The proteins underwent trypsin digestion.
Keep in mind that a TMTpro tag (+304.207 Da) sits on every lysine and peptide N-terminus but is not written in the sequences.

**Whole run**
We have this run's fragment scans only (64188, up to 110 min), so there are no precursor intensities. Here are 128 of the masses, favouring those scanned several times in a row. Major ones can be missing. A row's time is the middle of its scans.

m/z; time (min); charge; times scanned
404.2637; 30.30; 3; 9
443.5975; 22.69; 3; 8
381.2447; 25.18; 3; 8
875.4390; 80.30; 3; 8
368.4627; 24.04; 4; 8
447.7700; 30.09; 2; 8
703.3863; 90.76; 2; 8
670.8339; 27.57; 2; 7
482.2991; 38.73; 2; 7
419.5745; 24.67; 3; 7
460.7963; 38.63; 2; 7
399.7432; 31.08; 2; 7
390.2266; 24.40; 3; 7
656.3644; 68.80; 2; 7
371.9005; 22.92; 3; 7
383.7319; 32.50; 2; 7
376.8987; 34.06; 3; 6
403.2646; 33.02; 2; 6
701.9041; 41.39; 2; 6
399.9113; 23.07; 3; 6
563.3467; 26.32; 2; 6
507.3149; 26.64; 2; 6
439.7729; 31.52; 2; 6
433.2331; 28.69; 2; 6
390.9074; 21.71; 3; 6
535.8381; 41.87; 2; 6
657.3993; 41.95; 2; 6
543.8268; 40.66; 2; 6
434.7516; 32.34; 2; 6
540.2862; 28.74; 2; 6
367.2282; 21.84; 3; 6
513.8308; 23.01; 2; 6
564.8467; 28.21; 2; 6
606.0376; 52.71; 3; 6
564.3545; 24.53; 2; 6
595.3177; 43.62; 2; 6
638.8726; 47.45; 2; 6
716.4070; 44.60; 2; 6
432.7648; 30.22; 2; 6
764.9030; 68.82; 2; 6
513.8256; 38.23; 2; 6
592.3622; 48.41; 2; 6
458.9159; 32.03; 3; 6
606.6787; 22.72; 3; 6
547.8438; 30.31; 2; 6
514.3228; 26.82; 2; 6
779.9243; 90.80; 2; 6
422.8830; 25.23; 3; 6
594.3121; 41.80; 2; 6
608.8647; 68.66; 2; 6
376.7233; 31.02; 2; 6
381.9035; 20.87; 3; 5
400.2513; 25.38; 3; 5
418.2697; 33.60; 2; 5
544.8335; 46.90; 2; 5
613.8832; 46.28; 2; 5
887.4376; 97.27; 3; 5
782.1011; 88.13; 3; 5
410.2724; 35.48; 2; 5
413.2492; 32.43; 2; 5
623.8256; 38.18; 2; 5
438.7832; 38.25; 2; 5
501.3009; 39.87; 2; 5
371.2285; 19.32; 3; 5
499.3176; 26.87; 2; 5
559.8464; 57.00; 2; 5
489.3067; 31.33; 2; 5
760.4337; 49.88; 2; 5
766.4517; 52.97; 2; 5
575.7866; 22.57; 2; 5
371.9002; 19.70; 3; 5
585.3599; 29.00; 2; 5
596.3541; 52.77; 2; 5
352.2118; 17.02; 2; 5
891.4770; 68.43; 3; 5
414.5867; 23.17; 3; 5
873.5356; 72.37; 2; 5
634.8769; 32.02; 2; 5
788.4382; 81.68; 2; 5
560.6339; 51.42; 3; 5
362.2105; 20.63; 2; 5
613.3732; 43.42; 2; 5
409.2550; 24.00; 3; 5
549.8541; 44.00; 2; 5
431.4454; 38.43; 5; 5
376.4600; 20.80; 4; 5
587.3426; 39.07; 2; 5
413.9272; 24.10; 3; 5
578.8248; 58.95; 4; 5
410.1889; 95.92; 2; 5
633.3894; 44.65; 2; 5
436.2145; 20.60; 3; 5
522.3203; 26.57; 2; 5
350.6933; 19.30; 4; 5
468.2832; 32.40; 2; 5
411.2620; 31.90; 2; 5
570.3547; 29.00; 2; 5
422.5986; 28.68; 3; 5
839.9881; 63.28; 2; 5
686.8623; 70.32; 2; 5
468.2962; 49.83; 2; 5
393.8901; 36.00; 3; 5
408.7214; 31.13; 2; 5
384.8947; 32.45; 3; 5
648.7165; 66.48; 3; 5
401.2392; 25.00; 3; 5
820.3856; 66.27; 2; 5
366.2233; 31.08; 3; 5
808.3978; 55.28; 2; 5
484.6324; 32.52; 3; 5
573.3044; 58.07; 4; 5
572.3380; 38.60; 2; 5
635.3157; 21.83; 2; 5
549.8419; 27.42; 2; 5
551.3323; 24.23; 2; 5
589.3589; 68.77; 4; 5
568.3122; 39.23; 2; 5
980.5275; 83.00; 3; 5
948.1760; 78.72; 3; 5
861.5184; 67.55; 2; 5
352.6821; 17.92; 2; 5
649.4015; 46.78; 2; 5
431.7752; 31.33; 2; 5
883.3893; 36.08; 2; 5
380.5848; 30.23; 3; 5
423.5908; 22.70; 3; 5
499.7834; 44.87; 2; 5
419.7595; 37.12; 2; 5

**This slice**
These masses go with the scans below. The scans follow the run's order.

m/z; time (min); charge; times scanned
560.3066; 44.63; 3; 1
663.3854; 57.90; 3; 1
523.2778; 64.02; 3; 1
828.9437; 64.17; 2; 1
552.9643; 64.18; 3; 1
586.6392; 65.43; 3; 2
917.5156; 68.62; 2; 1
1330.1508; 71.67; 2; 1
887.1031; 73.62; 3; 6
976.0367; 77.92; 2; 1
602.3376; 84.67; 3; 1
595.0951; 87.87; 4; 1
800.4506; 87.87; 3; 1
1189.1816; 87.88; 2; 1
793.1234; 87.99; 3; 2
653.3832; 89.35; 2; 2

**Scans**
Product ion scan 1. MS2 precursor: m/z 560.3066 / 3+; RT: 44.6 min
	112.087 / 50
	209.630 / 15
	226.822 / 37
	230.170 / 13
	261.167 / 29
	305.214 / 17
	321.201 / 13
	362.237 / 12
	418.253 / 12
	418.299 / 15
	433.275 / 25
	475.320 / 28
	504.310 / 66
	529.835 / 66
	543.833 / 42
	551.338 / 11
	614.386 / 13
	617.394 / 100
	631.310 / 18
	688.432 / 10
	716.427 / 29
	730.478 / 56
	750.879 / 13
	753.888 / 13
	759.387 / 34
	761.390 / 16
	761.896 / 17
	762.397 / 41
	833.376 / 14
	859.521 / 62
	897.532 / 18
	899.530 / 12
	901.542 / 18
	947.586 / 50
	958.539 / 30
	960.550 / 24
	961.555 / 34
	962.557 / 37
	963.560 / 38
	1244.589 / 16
Match: LGPSGLSTEDSRR (highly likely)
Peak annotations:
	112.087 / 50 "imm(R-NH3)"
	209.630 / 15 "y3^2+"
	226.822 / 37 "?"
	230.170 / 13 "?"
	261.167 / 29 "?"
	305.214 / 17 "tag ion"
	321.201 / 13 "?"
	362.237 / 12 "?"
	418.253 / 12 "y3"
	418.299 / 15 "b1"
	433.275 / 25 "?"
	475.320 / 28 "b2"
	504.310 / 66 "?"
	529.835 / 66 "?"
	543.833 / 42 "?"
	551.338 / 11 "?"
	614.386 / 13 "?"
	617.394 / 100 "?"
	631.310 / 18 "y12^2+"
	688.432 / 10 "a5"
	716.427 / 29 "b5"
	730.478 / 56 "?"
	750.879 / 13 "?"
	753.888 / 13 "?"
	759.387 / 34 "?"
	761.390 / 16 "?"
	761.896 / 17 "?"
	762.397 / 41 "?"
	833.376 / 14 "y7-NH3"
	859.521 / 62 "?"
	897.532 / 18 "?"
	899.530 / 12 "?"
	901.542 / 18 "?"
	947.586 / 50 "?"
	958.539 / 30 "?"
	960.550 / 24 "?"
	961.555 / 34 "?"
	962.557 / 37 "?"
	963.560 / 38 "?"
	1244.589 / 16 "y12-NH3"

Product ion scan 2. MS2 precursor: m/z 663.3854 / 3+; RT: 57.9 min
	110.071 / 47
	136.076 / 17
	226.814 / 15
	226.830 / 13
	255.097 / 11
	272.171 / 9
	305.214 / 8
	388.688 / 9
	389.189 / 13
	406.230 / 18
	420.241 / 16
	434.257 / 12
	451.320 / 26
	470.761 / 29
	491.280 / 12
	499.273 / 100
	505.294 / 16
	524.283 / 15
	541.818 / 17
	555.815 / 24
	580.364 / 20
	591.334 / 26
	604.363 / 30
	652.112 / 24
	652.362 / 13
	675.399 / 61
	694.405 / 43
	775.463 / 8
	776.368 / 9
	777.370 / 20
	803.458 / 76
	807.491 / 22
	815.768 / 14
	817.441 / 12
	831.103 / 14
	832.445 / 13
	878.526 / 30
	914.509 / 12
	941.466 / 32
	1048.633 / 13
Match: DALAQHGIALNEK (almost certain)
Peak annotations:
	110.071 / 47 "imm(H)"
	136.076 / 17 "?"
	226.814 / 15 "?"
	226.830 / 13 "?"
	255.097 / 11 "?"
	272.171 / 9 "?"
	305.214 / 8 "tag ion"
	388.688 / 9 "?"
	389.189 / 13 "?"
	406.230 / 18 "?"
	420.241 / 16 "b1"
	434.257 / 12 "?"
	451.320 / 26 "y1"
	470.761 / 29 "b6^2+"
	491.280 / 12 "b2"
	499.273 / 100 "b7^2+"
	505.294 / 16 "?"
	524.283 / 15 "?"
	541.818 / 17 "?"
	555.815 / 24 "b8^2+"
	580.364 / 20 "y2"
	591.334 / 26 "b9^2+"
	604.363 / 30 "b3"
	652.112 / 24 "?"
	652.362 / 13 "?"
	675.399 / 61 "b4"
	694.405 / 43 "y3"
	775.463 / 8 "a5"
	776.368 / 9 "?"
	777.370 / 20 "?"
	803.458 / 76 "b5"
	807.491 / 22 "y4"
	815.768 / 14 "?"
	817.441 / 12 "?"
	831.103 / 14 "?"
	832.445 / 13 "?"
	878.526 / 30 "y5"
	914.509 / 12 "?"
	941.466 / 32 "?"
	1048.633 / 13 "y7"

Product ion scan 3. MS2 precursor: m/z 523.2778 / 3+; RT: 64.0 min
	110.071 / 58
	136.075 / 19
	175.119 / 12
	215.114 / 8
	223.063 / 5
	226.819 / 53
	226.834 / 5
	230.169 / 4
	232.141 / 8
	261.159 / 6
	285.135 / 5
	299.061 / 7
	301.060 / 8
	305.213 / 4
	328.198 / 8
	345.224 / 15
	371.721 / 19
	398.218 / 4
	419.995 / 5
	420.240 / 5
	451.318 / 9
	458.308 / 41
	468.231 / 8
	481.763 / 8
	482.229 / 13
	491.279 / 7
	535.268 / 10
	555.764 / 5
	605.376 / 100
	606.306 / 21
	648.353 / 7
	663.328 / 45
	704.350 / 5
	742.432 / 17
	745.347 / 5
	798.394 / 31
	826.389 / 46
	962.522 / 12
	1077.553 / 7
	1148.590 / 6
Match: DADGYHFILGR (almost certain)
Peak annotations:
	110.071 / 58 "imm(H)"
	136.075 / 19 "imm(Y)"
	175.119 / 12 "y1"
	215.114 / 8 "y2-NH3"
	223.063 / 5 "?"
	226.819 / 53 "?"
	226.834 / 5 "?"
	230.169 / 4 "?"
	232.141 / 8 "y2"
	261.159 / 6 "internal-FI"
	285.135 / 5 "internal-HF"
	299.061 / 7 "?"
	301.060 / 8 "?"
	305.213 / 4 "tag ion"
	328.198 / 8 "y3-NH3"
	345.224 / 15 "y3"
	371.721 / 19 "y6^2+"
	398.218 / 4 "internal-HFI"
	419.995 / 5 "?"
	420.240 / 5 "b1"
	451.318 / 9 "?"
	458.308 / 41 "y4"
	468.231 / 8 "?"
	481.763 / 8 "y8^2+"
	482.229 / 13 "b6^2+"
	491.279 / 7 "b2"
	535.268 / 10 "?"
	555.764 / 5 "b7^2+"
	605.376 / 100 "y5"
	606.306 / 21 "b3"
	648.353 / 7 "?"
	663.328 / 45 "b4"
	704.350 / 5 "?"
	742.432 / 17 "y6"
	745.347 / 5 "?"
	798.394 / 31 "a5"
	826.389 / 46 "b5"
	962.522 / 12 "y8"
	1077.553 / 7 "y9"
	1148.590 / 6 "y10"

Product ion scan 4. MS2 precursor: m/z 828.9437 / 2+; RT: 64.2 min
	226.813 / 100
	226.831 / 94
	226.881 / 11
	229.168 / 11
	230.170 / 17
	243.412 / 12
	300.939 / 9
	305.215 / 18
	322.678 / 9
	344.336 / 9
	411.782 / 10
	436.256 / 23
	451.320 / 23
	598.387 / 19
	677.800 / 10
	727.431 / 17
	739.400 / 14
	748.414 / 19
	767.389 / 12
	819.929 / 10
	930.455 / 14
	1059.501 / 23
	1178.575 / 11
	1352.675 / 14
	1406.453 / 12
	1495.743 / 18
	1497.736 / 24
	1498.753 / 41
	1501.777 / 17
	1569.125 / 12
Match: MTTEYEFK (almost certain)
Peak annotations:
	226.813 / 100 "?"
	226.831 / 94 "?"
	226.881 / 11 "?"
	229.168 / 11 "?"
	230.170 / 17 "?"
	243.412 / 12 "?"
	300.939 / 9 "?"
	305.215 / 18 "tag ion"
	322.678 / 9 "?"
	344.336 / 9 "?"
	411.782 / 10 "?"
	436.256 / 23 "b1"
	451.320 / 23 "y1"
	598.387 / 19 "y2"
	677.800 / 10 "?"
	727.431 / 17 "y3"
	739.400 / 14 "a4"
	748.414 / 19 "?"
	767.389 / 12 "b4"
	819.929 / 10 "prec-H2O^2+"
	930.455 / 14 "b5"
	1059.501 / 23 "b6"
	1178.575 / 11 "?"
	1352.675 / 14 "?"
	1406.453 / 12 "?"
	1495.743 / 18 "?"
	1497.736 / 24 "?"
	1498.753 / 41 "?"
	1501.777 / 17 "?"
	1569.125 / 12 "?"

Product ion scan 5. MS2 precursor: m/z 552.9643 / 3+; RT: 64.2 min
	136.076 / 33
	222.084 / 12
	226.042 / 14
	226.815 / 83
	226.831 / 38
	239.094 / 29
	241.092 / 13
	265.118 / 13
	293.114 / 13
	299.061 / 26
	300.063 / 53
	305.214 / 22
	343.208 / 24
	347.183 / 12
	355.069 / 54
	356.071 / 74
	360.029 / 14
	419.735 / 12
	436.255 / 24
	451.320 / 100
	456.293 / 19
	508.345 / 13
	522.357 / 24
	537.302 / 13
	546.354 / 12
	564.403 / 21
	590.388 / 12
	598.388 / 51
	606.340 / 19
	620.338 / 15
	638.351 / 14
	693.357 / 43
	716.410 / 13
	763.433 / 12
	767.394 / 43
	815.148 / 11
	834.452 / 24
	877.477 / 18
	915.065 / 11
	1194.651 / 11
The same neutral mass as scan 4, at another charge and at about the same time. Recurring here: scan 4's b1, b4, y1 and y2.
Match: MTTEYEFK (almost certain)
Peak annotations:
	136.076 / 33 "imm(Y)"
	222.084 / 12 "?"
	226.042 / 14 "?"
	226.815 / 83 "?"
	226.831 / 38 "?"
	239.094 / 29 "?"
	241.092 / 13 "?"
	265.118 / 13 "?"
	293.114 / 13 "?"
	299.061 / 26 "?"
	300.063 / 53 "?"
	305.214 / 22 "tag ion"
	343.208 / 24 "?"
	347.183 / 12 "?"
	355.069 / 54 "?"
	356.071 / 74 "?"
	360.029 / 14 "?"
	419.735 / 12 "?"
	436.255 / 24 "b1"
	451.320 / 100 "y1"
	456.293 / 19 "?"
	508.345 / 13 "?"
	522.357 / 24 "?"
	537.302 / 13 "b2"
	546.354 / 12 "?"
	564.403 / 21 "?"
	590.388 / 12 "?"
	598.388 / 51 "y2"
	606.340 / 19 "?"
	620.338 / 15 "b3-H2O"
	638.351 / 14 "b3"
	693.357 / 43 "?"
	716.410 / 13 "?"
	763.433 / 12 "?"
	767.394 / 43 "b4"
	815.148 / 11 "?"
	834.452 / 24 "?"
	877.477 / 18 "?"
	915.065 / 11 "?"
	1194.651 / 11 "?"

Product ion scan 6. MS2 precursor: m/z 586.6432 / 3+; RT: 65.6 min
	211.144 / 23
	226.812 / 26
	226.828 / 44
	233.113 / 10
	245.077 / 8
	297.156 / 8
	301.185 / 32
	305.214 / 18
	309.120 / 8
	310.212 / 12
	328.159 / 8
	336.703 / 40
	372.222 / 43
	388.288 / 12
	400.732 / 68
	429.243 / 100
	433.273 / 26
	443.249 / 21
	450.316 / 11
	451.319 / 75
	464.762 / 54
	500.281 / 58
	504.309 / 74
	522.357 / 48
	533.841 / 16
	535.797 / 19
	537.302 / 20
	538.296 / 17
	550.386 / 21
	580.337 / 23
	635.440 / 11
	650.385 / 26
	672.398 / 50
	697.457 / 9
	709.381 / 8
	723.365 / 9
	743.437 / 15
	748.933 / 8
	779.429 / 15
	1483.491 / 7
Match: GAAPAAGGAAAGGMPLVD (highly likely)
Peak annotations:
	211.144 / 23 "?"
	226.812 / 26 "?"
	226.828 / 44 "?"
	233.113 / 10 "y2"
	245.077 / 8 "?"
	297.156 / 8 "?"
	301.185 / 32 "?"
	305.214 / 18 "tag ion"
	309.120 / 8 "?"
	310.212 / 12 "?"
	328.159 / 8 "?"
	336.703 / 40 "?"
	372.222 / 43 "?"
	388.288 / 12 "?"
	400.732 / 68 "?"
	429.243 / 100 "?"
	433.273 / 26 "b2"
	443.249 / 21 "y4"
	450.316 / 11 "?"
	451.319 / 75 "?"
	464.762 / 54 "?"
	500.281 / 58 "?"
	504.309 / 74 "b3"
	522.357 / 48 "?"
	533.841 / 16 "?"
	535.797 / 19 "?"
	537.302 / 20 "?"
	538.296 / 17 "?"
	550.386 / 21 "?"
	580.337 / 23 "?"
	635.440 / 11 "?"
	650.385 / 26 "?"
	672.398 / 50 "b5"
	697.457 / 9 "?"
	709.381 / 8 "?"
	723.365 / 9 "?"
	743.437 / 15 "b6"
	748.933 / 8 "?"
	779.429 / 15 "?"
	1483.491 / 7 "?"

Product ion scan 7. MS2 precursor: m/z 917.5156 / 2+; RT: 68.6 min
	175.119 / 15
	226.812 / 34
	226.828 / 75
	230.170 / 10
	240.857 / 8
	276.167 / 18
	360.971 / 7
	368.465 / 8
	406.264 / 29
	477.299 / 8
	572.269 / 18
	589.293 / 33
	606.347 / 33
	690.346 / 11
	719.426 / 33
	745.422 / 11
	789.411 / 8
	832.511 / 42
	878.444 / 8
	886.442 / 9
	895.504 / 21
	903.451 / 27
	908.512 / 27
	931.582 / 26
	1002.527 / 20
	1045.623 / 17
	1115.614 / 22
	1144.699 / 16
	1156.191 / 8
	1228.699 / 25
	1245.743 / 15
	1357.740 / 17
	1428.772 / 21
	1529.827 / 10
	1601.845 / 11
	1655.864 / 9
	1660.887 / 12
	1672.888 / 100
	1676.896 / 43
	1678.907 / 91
Match: TAELLVNVTPSETR (almost certain)
Peak annotations:
	175.119 / 15 "y1"
	226.812 / 34 "?"
	226.828 / 75 "?"
	230.170 / 10 "?"
	240.857 / 8 "?"
	276.167 / 18 "y2"
	360.971 / 7 "?"
	368.465 / 8 "?"
	406.264 / 29 "b1"
	477.299 / 8 "b2"
	572.269 / 18 "y5-NH3"
	589.293 / 33 "y5"
	606.347 / 33 "b3"
	690.346 / 11 "y6"
	719.426 / 33 "b4"
	745.422 / 11 "?"
	789.411 / 8 "y7"
	832.511 / 42 "b5"
	878.444 / 8 "?"
	886.442 / 9 "y8-NH3"
	895.504 / 21 "?"
	903.451 / 27 "y8"
	908.512 / 27 "prec-H2O^2+"
	931.582 / 26 "b6"
	1002.527 / 20 "y9"
	1045.623 / 17 "b7"
	1115.614 / 22 "y10"
	1144.699 / 16 "b8"
	1156.191 / 8 "?"
	1228.699 / 25 "y11"
	1245.743 / 15 "b9"
	1357.740 / 17 "y12"
	1428.772 / 21 "y13"
	1529.827 / 10 "?"
	1601.845 / 11 "?"
	1655.864 / 9 "?"
	1660.887 / 12 "?"
	1672.888 / 100 "?"
	1676.896 / 43 "?"
	1678.907 / 91 "?"

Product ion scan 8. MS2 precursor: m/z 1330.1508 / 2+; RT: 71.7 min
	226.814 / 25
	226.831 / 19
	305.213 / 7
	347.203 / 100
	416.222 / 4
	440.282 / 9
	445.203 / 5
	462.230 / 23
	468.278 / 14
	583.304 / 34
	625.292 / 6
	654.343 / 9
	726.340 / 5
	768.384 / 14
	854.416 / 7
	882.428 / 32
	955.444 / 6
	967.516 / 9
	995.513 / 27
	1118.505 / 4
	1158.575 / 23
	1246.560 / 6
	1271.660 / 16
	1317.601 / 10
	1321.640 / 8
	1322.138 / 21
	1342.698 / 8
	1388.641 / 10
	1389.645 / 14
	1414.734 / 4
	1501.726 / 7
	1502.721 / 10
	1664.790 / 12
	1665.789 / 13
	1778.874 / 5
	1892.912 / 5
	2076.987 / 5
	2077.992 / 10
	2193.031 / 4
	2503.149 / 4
Match: ANM(ox)MNLYRAYFARNYNGNR (less likely) or ANMM(ox)NLYRAYFARNYNGNR (less likely) or YDANNIYLAAQYTQTYNATR with an M+1 precursor (less likely)
Peak annotations (best match):
	226.814 / 25 "?"
	226.831 / 19 "?"
	305.213 / 7 "?"
	347.203 / 100 "?"
	416.222 / 4 "?"
	440.282 / 9 "?"
	445.203 / 5 "?"
	462.230 / 23 "?"
	468.278 / 14 "?"
	583.304 / 34 "?"
	625.292 / 6 "?"
	654.343 / 9 "?"
	726.340 / 5 "?"
	768.384 / 14 "b4"
	854.416 / 7 "?"
	882.428 / 32 "b5"
	955.444 / 6 "?"
	967.516 / 9 "a6"
	995.513 / 27 "b6"
	1118.505 / 4 "?"
	1158.575 / 23 "b7"
	1246.560 / 6 "?"
	1271.660 / 16 "?"
	1317.601 / 10 "?"
	1321.640 / 8 "prec-NH3^2+"
	1322.138 / 21 "prec-NH3^2+ 13C"
	1342.698 / 8 "?"
	1388.641 / 10 "?"
	1389.645 / 14 "?"
	1414.734 / 4 "?"
	1501.726 / 7 "?"
	1502.721 / 10 "?"
	1664.790 / 12 "y13"
	1665.789 / 13 "y13 13C"
	1778.874 / 5 "?"
	1892.912 / 5 "?"
	2076.987 / 5 "?"
	2077.992 / 10 "?"
	2193.031 / 4 "?"
	2503.149 / 4 "?"

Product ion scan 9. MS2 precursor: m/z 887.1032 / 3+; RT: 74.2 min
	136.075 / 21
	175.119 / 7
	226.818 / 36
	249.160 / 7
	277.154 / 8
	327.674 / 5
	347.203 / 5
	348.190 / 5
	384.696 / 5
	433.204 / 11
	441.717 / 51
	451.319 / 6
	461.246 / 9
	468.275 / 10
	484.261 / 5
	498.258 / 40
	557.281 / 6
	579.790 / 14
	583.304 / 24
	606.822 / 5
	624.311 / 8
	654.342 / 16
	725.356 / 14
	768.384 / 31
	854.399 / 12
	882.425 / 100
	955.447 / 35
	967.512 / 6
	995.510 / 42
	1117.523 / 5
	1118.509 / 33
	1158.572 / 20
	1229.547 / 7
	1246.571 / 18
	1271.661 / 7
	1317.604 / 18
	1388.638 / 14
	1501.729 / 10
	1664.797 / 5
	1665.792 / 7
Match: ANM(ox)MNLYRAYFARNYNGNR (about even) or ANMM(ox)NLYRAYFARNYNGNR (about even) or YDANNIYLAAQYTQTYNATR with an M+1 precursor (less likely)
Peak annotations (best match):
	136.075 / 21 "imm(Y)"
	175.119 / 7 "y1"
	226.818 / 36 "?"
	249.160 / 7 "?"
	277.154 / 8 "?"
	327.674 / 5 "?"
	347.203 / 5 "?"
	348.190 / 5 "?"
	384.696 / 5 "?"
	433.204 / 11 "?"
	441.717 / 51 "?"
	451.319 / 6 "?"
	461.246 / 9 "?"
	468.275 / 10 "?"
	484.261 / 5 "?"
	498.258 / 40 "?"
	557.281 / 6 "?"
	579.790 / 14 "?"
	583.304 / 24 "?"
	606.822 / 5 "?"
	624.311 / 8 "?"
	654.342 / 16 "?"
	725.356 / 14 "?"
	768.384 / 31 "b4"
	854.399 / 12 "?"
	882.425 / 100 "b5"
	955.447 / 35 "?"
	967.512 / 6 "a6"
	995.510 / 42 "b6"
	1117.523 / 5 "?"
	1118.509 / 33 "?"
	1158.572 / 20 "b7"
	1229.547 / 7 "?"
	1246.571 / 18 "?"
	1271.661 / 7 "?"
	1317.604 / 18 "?"
	1388.638 / 14 "?"
	1501.729 / 10 "y12"
	1664.797 / 5 "y13"
	1665.792 / 7 "y13 13C"

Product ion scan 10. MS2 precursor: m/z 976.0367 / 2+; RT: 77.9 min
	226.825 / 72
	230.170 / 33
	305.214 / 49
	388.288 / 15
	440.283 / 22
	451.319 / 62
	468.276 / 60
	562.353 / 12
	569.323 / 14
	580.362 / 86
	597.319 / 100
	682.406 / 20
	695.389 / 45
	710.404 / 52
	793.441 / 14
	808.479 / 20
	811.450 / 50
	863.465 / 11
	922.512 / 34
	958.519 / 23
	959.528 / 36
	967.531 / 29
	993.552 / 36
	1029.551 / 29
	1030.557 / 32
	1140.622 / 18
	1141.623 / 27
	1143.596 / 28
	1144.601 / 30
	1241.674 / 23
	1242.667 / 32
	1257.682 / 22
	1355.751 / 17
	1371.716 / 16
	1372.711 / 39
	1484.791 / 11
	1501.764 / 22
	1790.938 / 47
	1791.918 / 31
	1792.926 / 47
Match: YEITFANIDEK (almost certain)
Peak annotations:
	226.825 / 72 "?"
	230.170 / 33 "?"
	305.214 / 49 "tag ion"
	388.288 / 15 "?"
	440.283 / 22 "a1"
	451.319 / 62 "y1"
	468.276 / 60 "b1"
	562.353 / 12 "y2-H2O"
	569.323 / 14 "a2"
	580.362 / 86 "y2"
	597.319 / 100 "b2"
	682.406 / 20 "a3"
	695.389 / 45 "y3"
	710.404 / 52 "b3"
	793.441 / 14 "b4-H2O"
	808.479 / 20 "y4"
	811.450 / 50 "b4"
	863.465 / 11 "?"
	922.512 / 34 "y5"
	958.519 / 23 "b5"
	959.528 / 36 "?"
	967.531 / 29 "prec-NH3^2+"
	993.552 / 36 "y6"
	1029.551 / 29 "b6"
	1030.557 / 32 "b6 13C"
	1140.622 / 18 "y7"
	1141.623 / 27 "?"
	1143.596 / 28 "b7"
	1144.601 / 30 "b7 13C"
	1241.674 / 23 "y8"
	1242.667 / 32 "?"
	1257.682 / 22 "?"
	1355.751 / 17 "?"
	1371.716 / 16 "b9"
	1372.711 / 39 "?"
	1484.791 / 11 "?"
	1501.764 / 22 "?"
	1790.938 / 47 "?"
	1791.918 / 31 "?"
	1792.926 / 47 "?"

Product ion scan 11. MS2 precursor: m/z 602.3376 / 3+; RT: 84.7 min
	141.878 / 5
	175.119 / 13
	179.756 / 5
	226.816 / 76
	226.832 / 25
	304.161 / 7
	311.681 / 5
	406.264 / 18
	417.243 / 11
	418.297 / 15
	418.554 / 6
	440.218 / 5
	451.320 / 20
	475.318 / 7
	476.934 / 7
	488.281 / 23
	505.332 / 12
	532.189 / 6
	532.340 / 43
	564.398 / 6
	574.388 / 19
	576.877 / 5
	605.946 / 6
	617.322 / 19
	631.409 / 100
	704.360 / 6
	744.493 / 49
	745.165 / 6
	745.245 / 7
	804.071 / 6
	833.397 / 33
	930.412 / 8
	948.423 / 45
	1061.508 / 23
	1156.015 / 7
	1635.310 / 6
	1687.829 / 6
Match: LGGVLLDSEEALER (almost certain)
Peak annotations:
	141.878 / 5 "?"
	175.119 / 13 "y1"
	179.756 / 5 "?"
	226.816 / 76 "?"
	226.832 / 25 "?"
	304.161 / 7 "y2"
	311.681 / 5 "?"
	406.264 / 18 "?"
	417.243 / 11 "y3"
	418.297 / 15 "b1"
	418.554 / 6 "?"
	440.218 / 5 "?"
	451.320 / 20 "?"
	475.318 / 7 "b2"
	476.934 / 7 "?"
	488.281 / 23 "y4"
	505.332 / 12 "?"
	532.189 / 6 "?"
	532.340 / 43 "b3"
	564.398 / 6 "?"
	574.388 / 19 "?"
	576.877 / 5 "?"
	605.946 / 6 "?"
	617.322 / 19 "y5"
	631.409 / 100 "b4"
	704.360 / 6 "?"
	744.493 / 49 "b5"
	745.165 / 6 "?"
	745.245 / 7 "?"
	804.071 / 6 "?"
	833.397 / 33 "y7"
	930.412 / 8 "y8-H2O"
	948.423 / 45 "y8"
	1061.508 / 23 "y9"
	1156.015 / 7 "?"
	1635.310 / 6 "?"
	1687.829 / 6 "?"

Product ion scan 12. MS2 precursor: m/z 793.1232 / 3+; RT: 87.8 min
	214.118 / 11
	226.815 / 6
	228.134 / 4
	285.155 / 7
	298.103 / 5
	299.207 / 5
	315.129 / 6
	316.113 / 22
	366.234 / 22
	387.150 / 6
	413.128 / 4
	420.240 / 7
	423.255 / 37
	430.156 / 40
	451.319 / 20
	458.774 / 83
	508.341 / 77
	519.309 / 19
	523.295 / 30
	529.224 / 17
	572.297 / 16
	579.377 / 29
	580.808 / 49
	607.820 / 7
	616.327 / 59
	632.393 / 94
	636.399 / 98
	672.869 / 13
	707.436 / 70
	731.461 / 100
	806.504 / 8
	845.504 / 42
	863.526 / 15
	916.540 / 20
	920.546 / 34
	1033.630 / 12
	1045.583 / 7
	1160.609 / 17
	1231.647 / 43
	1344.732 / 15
Match: DVIVNAEDAIIGGVAGAGK (almost certain)
Peak annotations:
	214.118 / 11 "internal-VN"
	226.815 / 6 "?"
	228.134 / 4 "internal-IGG"
	285.155 / 7 "internal-VNA"
	298.103 / 5 "internal-AED-H2O"
	299.207 / 5 "?"
	315.129 / 6 "internal-NAE"
	316.113 / 22 "internal-AED"
	366.234 / 22 "?"
	387.150 / 6 "internal-AEDA"
	413.128 / 4 "?"
	420.240 / 7 "b1"
	423.255 / 37 "?"
	430.156 / 40 "internal-NAED"
	451.319 / 20 "y1"
	458.774 / 83 "?"
	508.341 / 77 "y2"
	519.309 / 19 "b2"
	523.295 / 30 "?"
	529.224 / 17 "?"
	572.297 / 16 "?"
	579.377 / 29 "y3"
	580.808 / 49 "?"
	607.820 / 7 "?"
	616.327 / 59 "?"
	632.393 / 94 "b3"
	636.399 / 98 "y4"
	672.869 / 13 "?"
	707.436 / 70 "y5"
	731.461 / 100 "b4"
	806.504 / 8 "y6"
	845.504 / 42 "b5"
	863.526 / 15 "y7"
	916.540 / 20 "b6"
	920.546 / 34 "y8"
	1033.630 / 12 "y9"
	1045.583 / 7 "b7"
	1160.609 / 17 "b8"
	1231.647 / 43 "b9"
	1344.732 / 15 "b10"

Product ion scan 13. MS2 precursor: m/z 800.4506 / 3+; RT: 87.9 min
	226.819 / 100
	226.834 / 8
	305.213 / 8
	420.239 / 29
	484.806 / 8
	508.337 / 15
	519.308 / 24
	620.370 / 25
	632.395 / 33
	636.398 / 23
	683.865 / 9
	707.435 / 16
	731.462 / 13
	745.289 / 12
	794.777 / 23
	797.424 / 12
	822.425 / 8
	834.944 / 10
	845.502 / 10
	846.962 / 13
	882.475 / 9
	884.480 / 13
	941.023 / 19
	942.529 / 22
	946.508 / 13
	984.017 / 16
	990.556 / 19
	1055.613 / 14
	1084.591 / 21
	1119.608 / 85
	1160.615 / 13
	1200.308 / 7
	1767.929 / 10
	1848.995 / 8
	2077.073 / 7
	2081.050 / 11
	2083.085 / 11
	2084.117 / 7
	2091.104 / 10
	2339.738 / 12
Match: no peptide assigned

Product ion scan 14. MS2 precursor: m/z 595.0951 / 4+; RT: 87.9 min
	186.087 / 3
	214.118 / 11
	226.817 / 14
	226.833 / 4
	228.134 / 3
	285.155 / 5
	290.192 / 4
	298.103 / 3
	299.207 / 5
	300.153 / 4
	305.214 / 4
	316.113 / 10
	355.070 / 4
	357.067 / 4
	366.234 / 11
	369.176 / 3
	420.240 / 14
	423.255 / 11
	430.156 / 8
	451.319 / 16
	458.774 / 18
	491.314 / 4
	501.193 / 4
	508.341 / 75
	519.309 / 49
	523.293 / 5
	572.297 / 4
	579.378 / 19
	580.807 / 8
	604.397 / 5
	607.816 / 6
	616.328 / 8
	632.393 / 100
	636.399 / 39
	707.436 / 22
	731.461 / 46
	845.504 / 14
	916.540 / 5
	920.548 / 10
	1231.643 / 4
Same neutral mass as scan 12, at another charge and at about the same time. Shared peaks include scan 12's b6, b9, y1, y2, y3, y4, y5 and y8.
Match: DVIVNAEDAIIGGVAGAGK (almost certain)
Peak annotations:
	186.087 / 3 "internal-NA"
	214.118 / 11 "internal-VN"
	226.817 / 14 "?"
	226.833 / 4 "?"
	228.134 / 3 "internal-IGG"
	285.155 / 5 "internal-VNA"
	290.192 / 4 "y3^2+"
	298.103 / 3 "internal-AED-H2O"
	299.207 / 5 "?"
	300.153 / 4 "internal-DAI"
	305.214 / 4 "tag ion"
	316.113 / 10 "internal-AED"
	355.070 / 4 "?"
	357.067 / 4 "?"
	366.234 / 11 "?"
	369.176 / 3 "?"
	420.240 / 14 "b1"
	423.255 / 11 "?"
	430.156 / 8 "internal-NAED"
	451.319 / 16 "y1"
	458.774 / 18 "?"
	491.314 / 4 "a2"
	501.193 / 4 "?"
	508.341 / 75 "y2"
	519.309 / 49 "b2"
	523.293 / 5 "?"
	572.297 / 4 "?"
	579.378 / 19 "y3"
	580.807 / 8 "?"
	604.397 / 5 "a3"
	607.816 / 6 "?"
	616.328 / 8 "?"
	632.393 / 100 "b3"
	636.399 / 39 "y4"
	707.436 / 22 "y5"
	731.461 / 46 "b4"
	845.504 / 14 "b5"
	916.540 / 5 "b6"
	920.548 / 10 "y8"
	1231.643 / 4 "b9"

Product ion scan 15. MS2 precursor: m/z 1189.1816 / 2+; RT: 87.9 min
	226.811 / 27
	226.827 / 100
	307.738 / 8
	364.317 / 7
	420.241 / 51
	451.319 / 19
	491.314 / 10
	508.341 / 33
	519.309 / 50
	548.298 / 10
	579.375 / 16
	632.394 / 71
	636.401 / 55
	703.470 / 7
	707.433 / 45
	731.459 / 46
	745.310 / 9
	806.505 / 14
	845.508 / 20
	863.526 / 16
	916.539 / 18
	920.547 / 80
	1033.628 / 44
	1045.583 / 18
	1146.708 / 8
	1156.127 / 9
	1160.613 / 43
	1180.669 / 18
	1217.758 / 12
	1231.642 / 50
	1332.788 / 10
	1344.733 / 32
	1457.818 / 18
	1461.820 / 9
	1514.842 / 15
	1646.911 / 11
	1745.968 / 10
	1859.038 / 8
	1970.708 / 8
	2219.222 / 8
The same neutral mass as scan 12, at another charge and at about the same time. Shared peaks include scan 12's y2, y3, y4, y5, y6, y7, y8 and y9.
Match: DVIVNAEDAIIGGVAGAGK (almost certain)
Peak annotations:
	226.811 / 27 "?"
	226.827 / 100 "?"
	307.738 / 8 "?"
	364.317 / 7 "?"
	420.241 / 51 "b1"
	451.319 / 19 "y1"
	491.314 / 10 "a2"
	508.341 / 33 "y2"
	519.309 / 50 "b2"
	548.298 / 10 "?"
	579.375 / 16 "y3"
	632.394 / 71 "b3"
	636.401 / 55 "y4"
	703.470 / 7 "a4"
	707.433 / 45 "y5"
	731.459 / 46 "b4"
	745.310 / 9 "?"
	806.505 / 14 "y6"
	845.508 / 20 "b5"
	863.526 / 16 "y7"
	916.539 / 18 "b6"
	920.547 / 80 "y8"
	1033.628 / 44 "y9"
	1045.583 / 18 "b7"
	1146.708 / 8 "y10"
	1156.127 / 9 "?"
	1160.613 / 43 "b8"
	1180.669 / 18 "prec-NH3^2+"
	1217.758 / 12 "y11"
	1231.642 / 50 "b9"
	1332.788 / 10 "y12"
	1344.733 / 32 "b10"
	1457.818 / 18 "b11"
	1461.820 / 9 "y13"
	1514.842 / 15 "b12"
	1646.911 / 11 "y15"
	1745.968 / 10 "y16"
	1859.038 / 8 "y17"
	1970.708 / 8 "?"
	2219.222 / 8 "?"

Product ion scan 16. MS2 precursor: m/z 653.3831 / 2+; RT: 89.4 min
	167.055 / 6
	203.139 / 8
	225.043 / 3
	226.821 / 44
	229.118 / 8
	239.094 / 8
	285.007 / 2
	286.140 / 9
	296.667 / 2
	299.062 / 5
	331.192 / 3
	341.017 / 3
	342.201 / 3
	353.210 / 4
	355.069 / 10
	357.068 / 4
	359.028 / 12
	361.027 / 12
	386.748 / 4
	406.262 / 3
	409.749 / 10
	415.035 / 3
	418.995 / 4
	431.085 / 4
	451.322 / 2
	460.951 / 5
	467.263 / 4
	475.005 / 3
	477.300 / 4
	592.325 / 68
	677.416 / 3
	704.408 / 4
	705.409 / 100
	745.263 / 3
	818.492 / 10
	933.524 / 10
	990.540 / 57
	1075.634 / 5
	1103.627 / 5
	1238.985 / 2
Match: TADIIDGLLA (almost certain)
Peak annotations:
	167.055 / 6 "?"
	203.139 / 8 "y2"
	225.043 / 3 "?"
	226.821 / 44 "?"
	229.118 / 8 "internal-DI"
	239.094 / 8 "?"
	285.007 / 2 "?"
	286.140 / 9 "internal-IDG"
	296.667 / 2 "?"
	299.062 / 5 "?"
	331.192 / 3 "?"
	341.017 / 3 "?"
	342.201 / 3 "internal-DII"
	353.210 / 4 "?"
	355.069 / 10 "?"
	357.068 / 4 "?"
	359.028 / 12 "?"
	361.027 / 12 "?"
	386.748 / 4 "?"
	406.262 / 3 "b1"
	409.749 / 10 "?"
	415.035 / 3 "?"
	418.995 / 4 "?"
	431.085 / 4 "?"
	451.322 / 2 "?"
	460.951 / 5 "?"
	467.263 / 4 "?"
	475.005 / 3 "?"
	477.300 / 4 "b2"
	592.325 / 68 "b3"
	677.416 / 3 "a4"
	704.408 / 4 "?"
	705.409 / 100 "b4"
	745.263 / 3 "?"
	818.492 / 10 "b5"
	933.524 / 10 "b6"
	990.540 / 57 "b7"
	1075.634 / 5 "a8"
	1103.627 / 5 "b8"
	1238.985 / 2 "?"

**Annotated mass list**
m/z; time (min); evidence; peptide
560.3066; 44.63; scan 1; LGPSGLSTEDSRR
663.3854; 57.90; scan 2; DALAQHGIALNEK
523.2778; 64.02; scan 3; DADGYHFILGR
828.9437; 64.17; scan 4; MTTEYEFK
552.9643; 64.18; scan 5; MTTEYEFK
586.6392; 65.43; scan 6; GAAPAAGGAAAGGMPLVD
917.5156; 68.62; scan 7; TAELLVNVTPSETR
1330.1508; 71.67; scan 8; ANM(ox)MNLYRAYFARNYNGNR (only a guess)
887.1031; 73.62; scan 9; ANM(ox)MNLYRAYFARNYNGNR (modification uncertain)
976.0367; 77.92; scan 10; YEITFANIDEK
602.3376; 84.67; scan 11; LGGVLLDSEEALER
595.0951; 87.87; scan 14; DVIVNAEDAIIGGVAGAGK
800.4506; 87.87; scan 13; unknown
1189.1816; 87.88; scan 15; DVIVNAEDAIIGGVAGAGK
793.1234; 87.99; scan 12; DVIVNAEDAIIGGVAGAGK
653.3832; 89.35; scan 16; TADIIDGLLA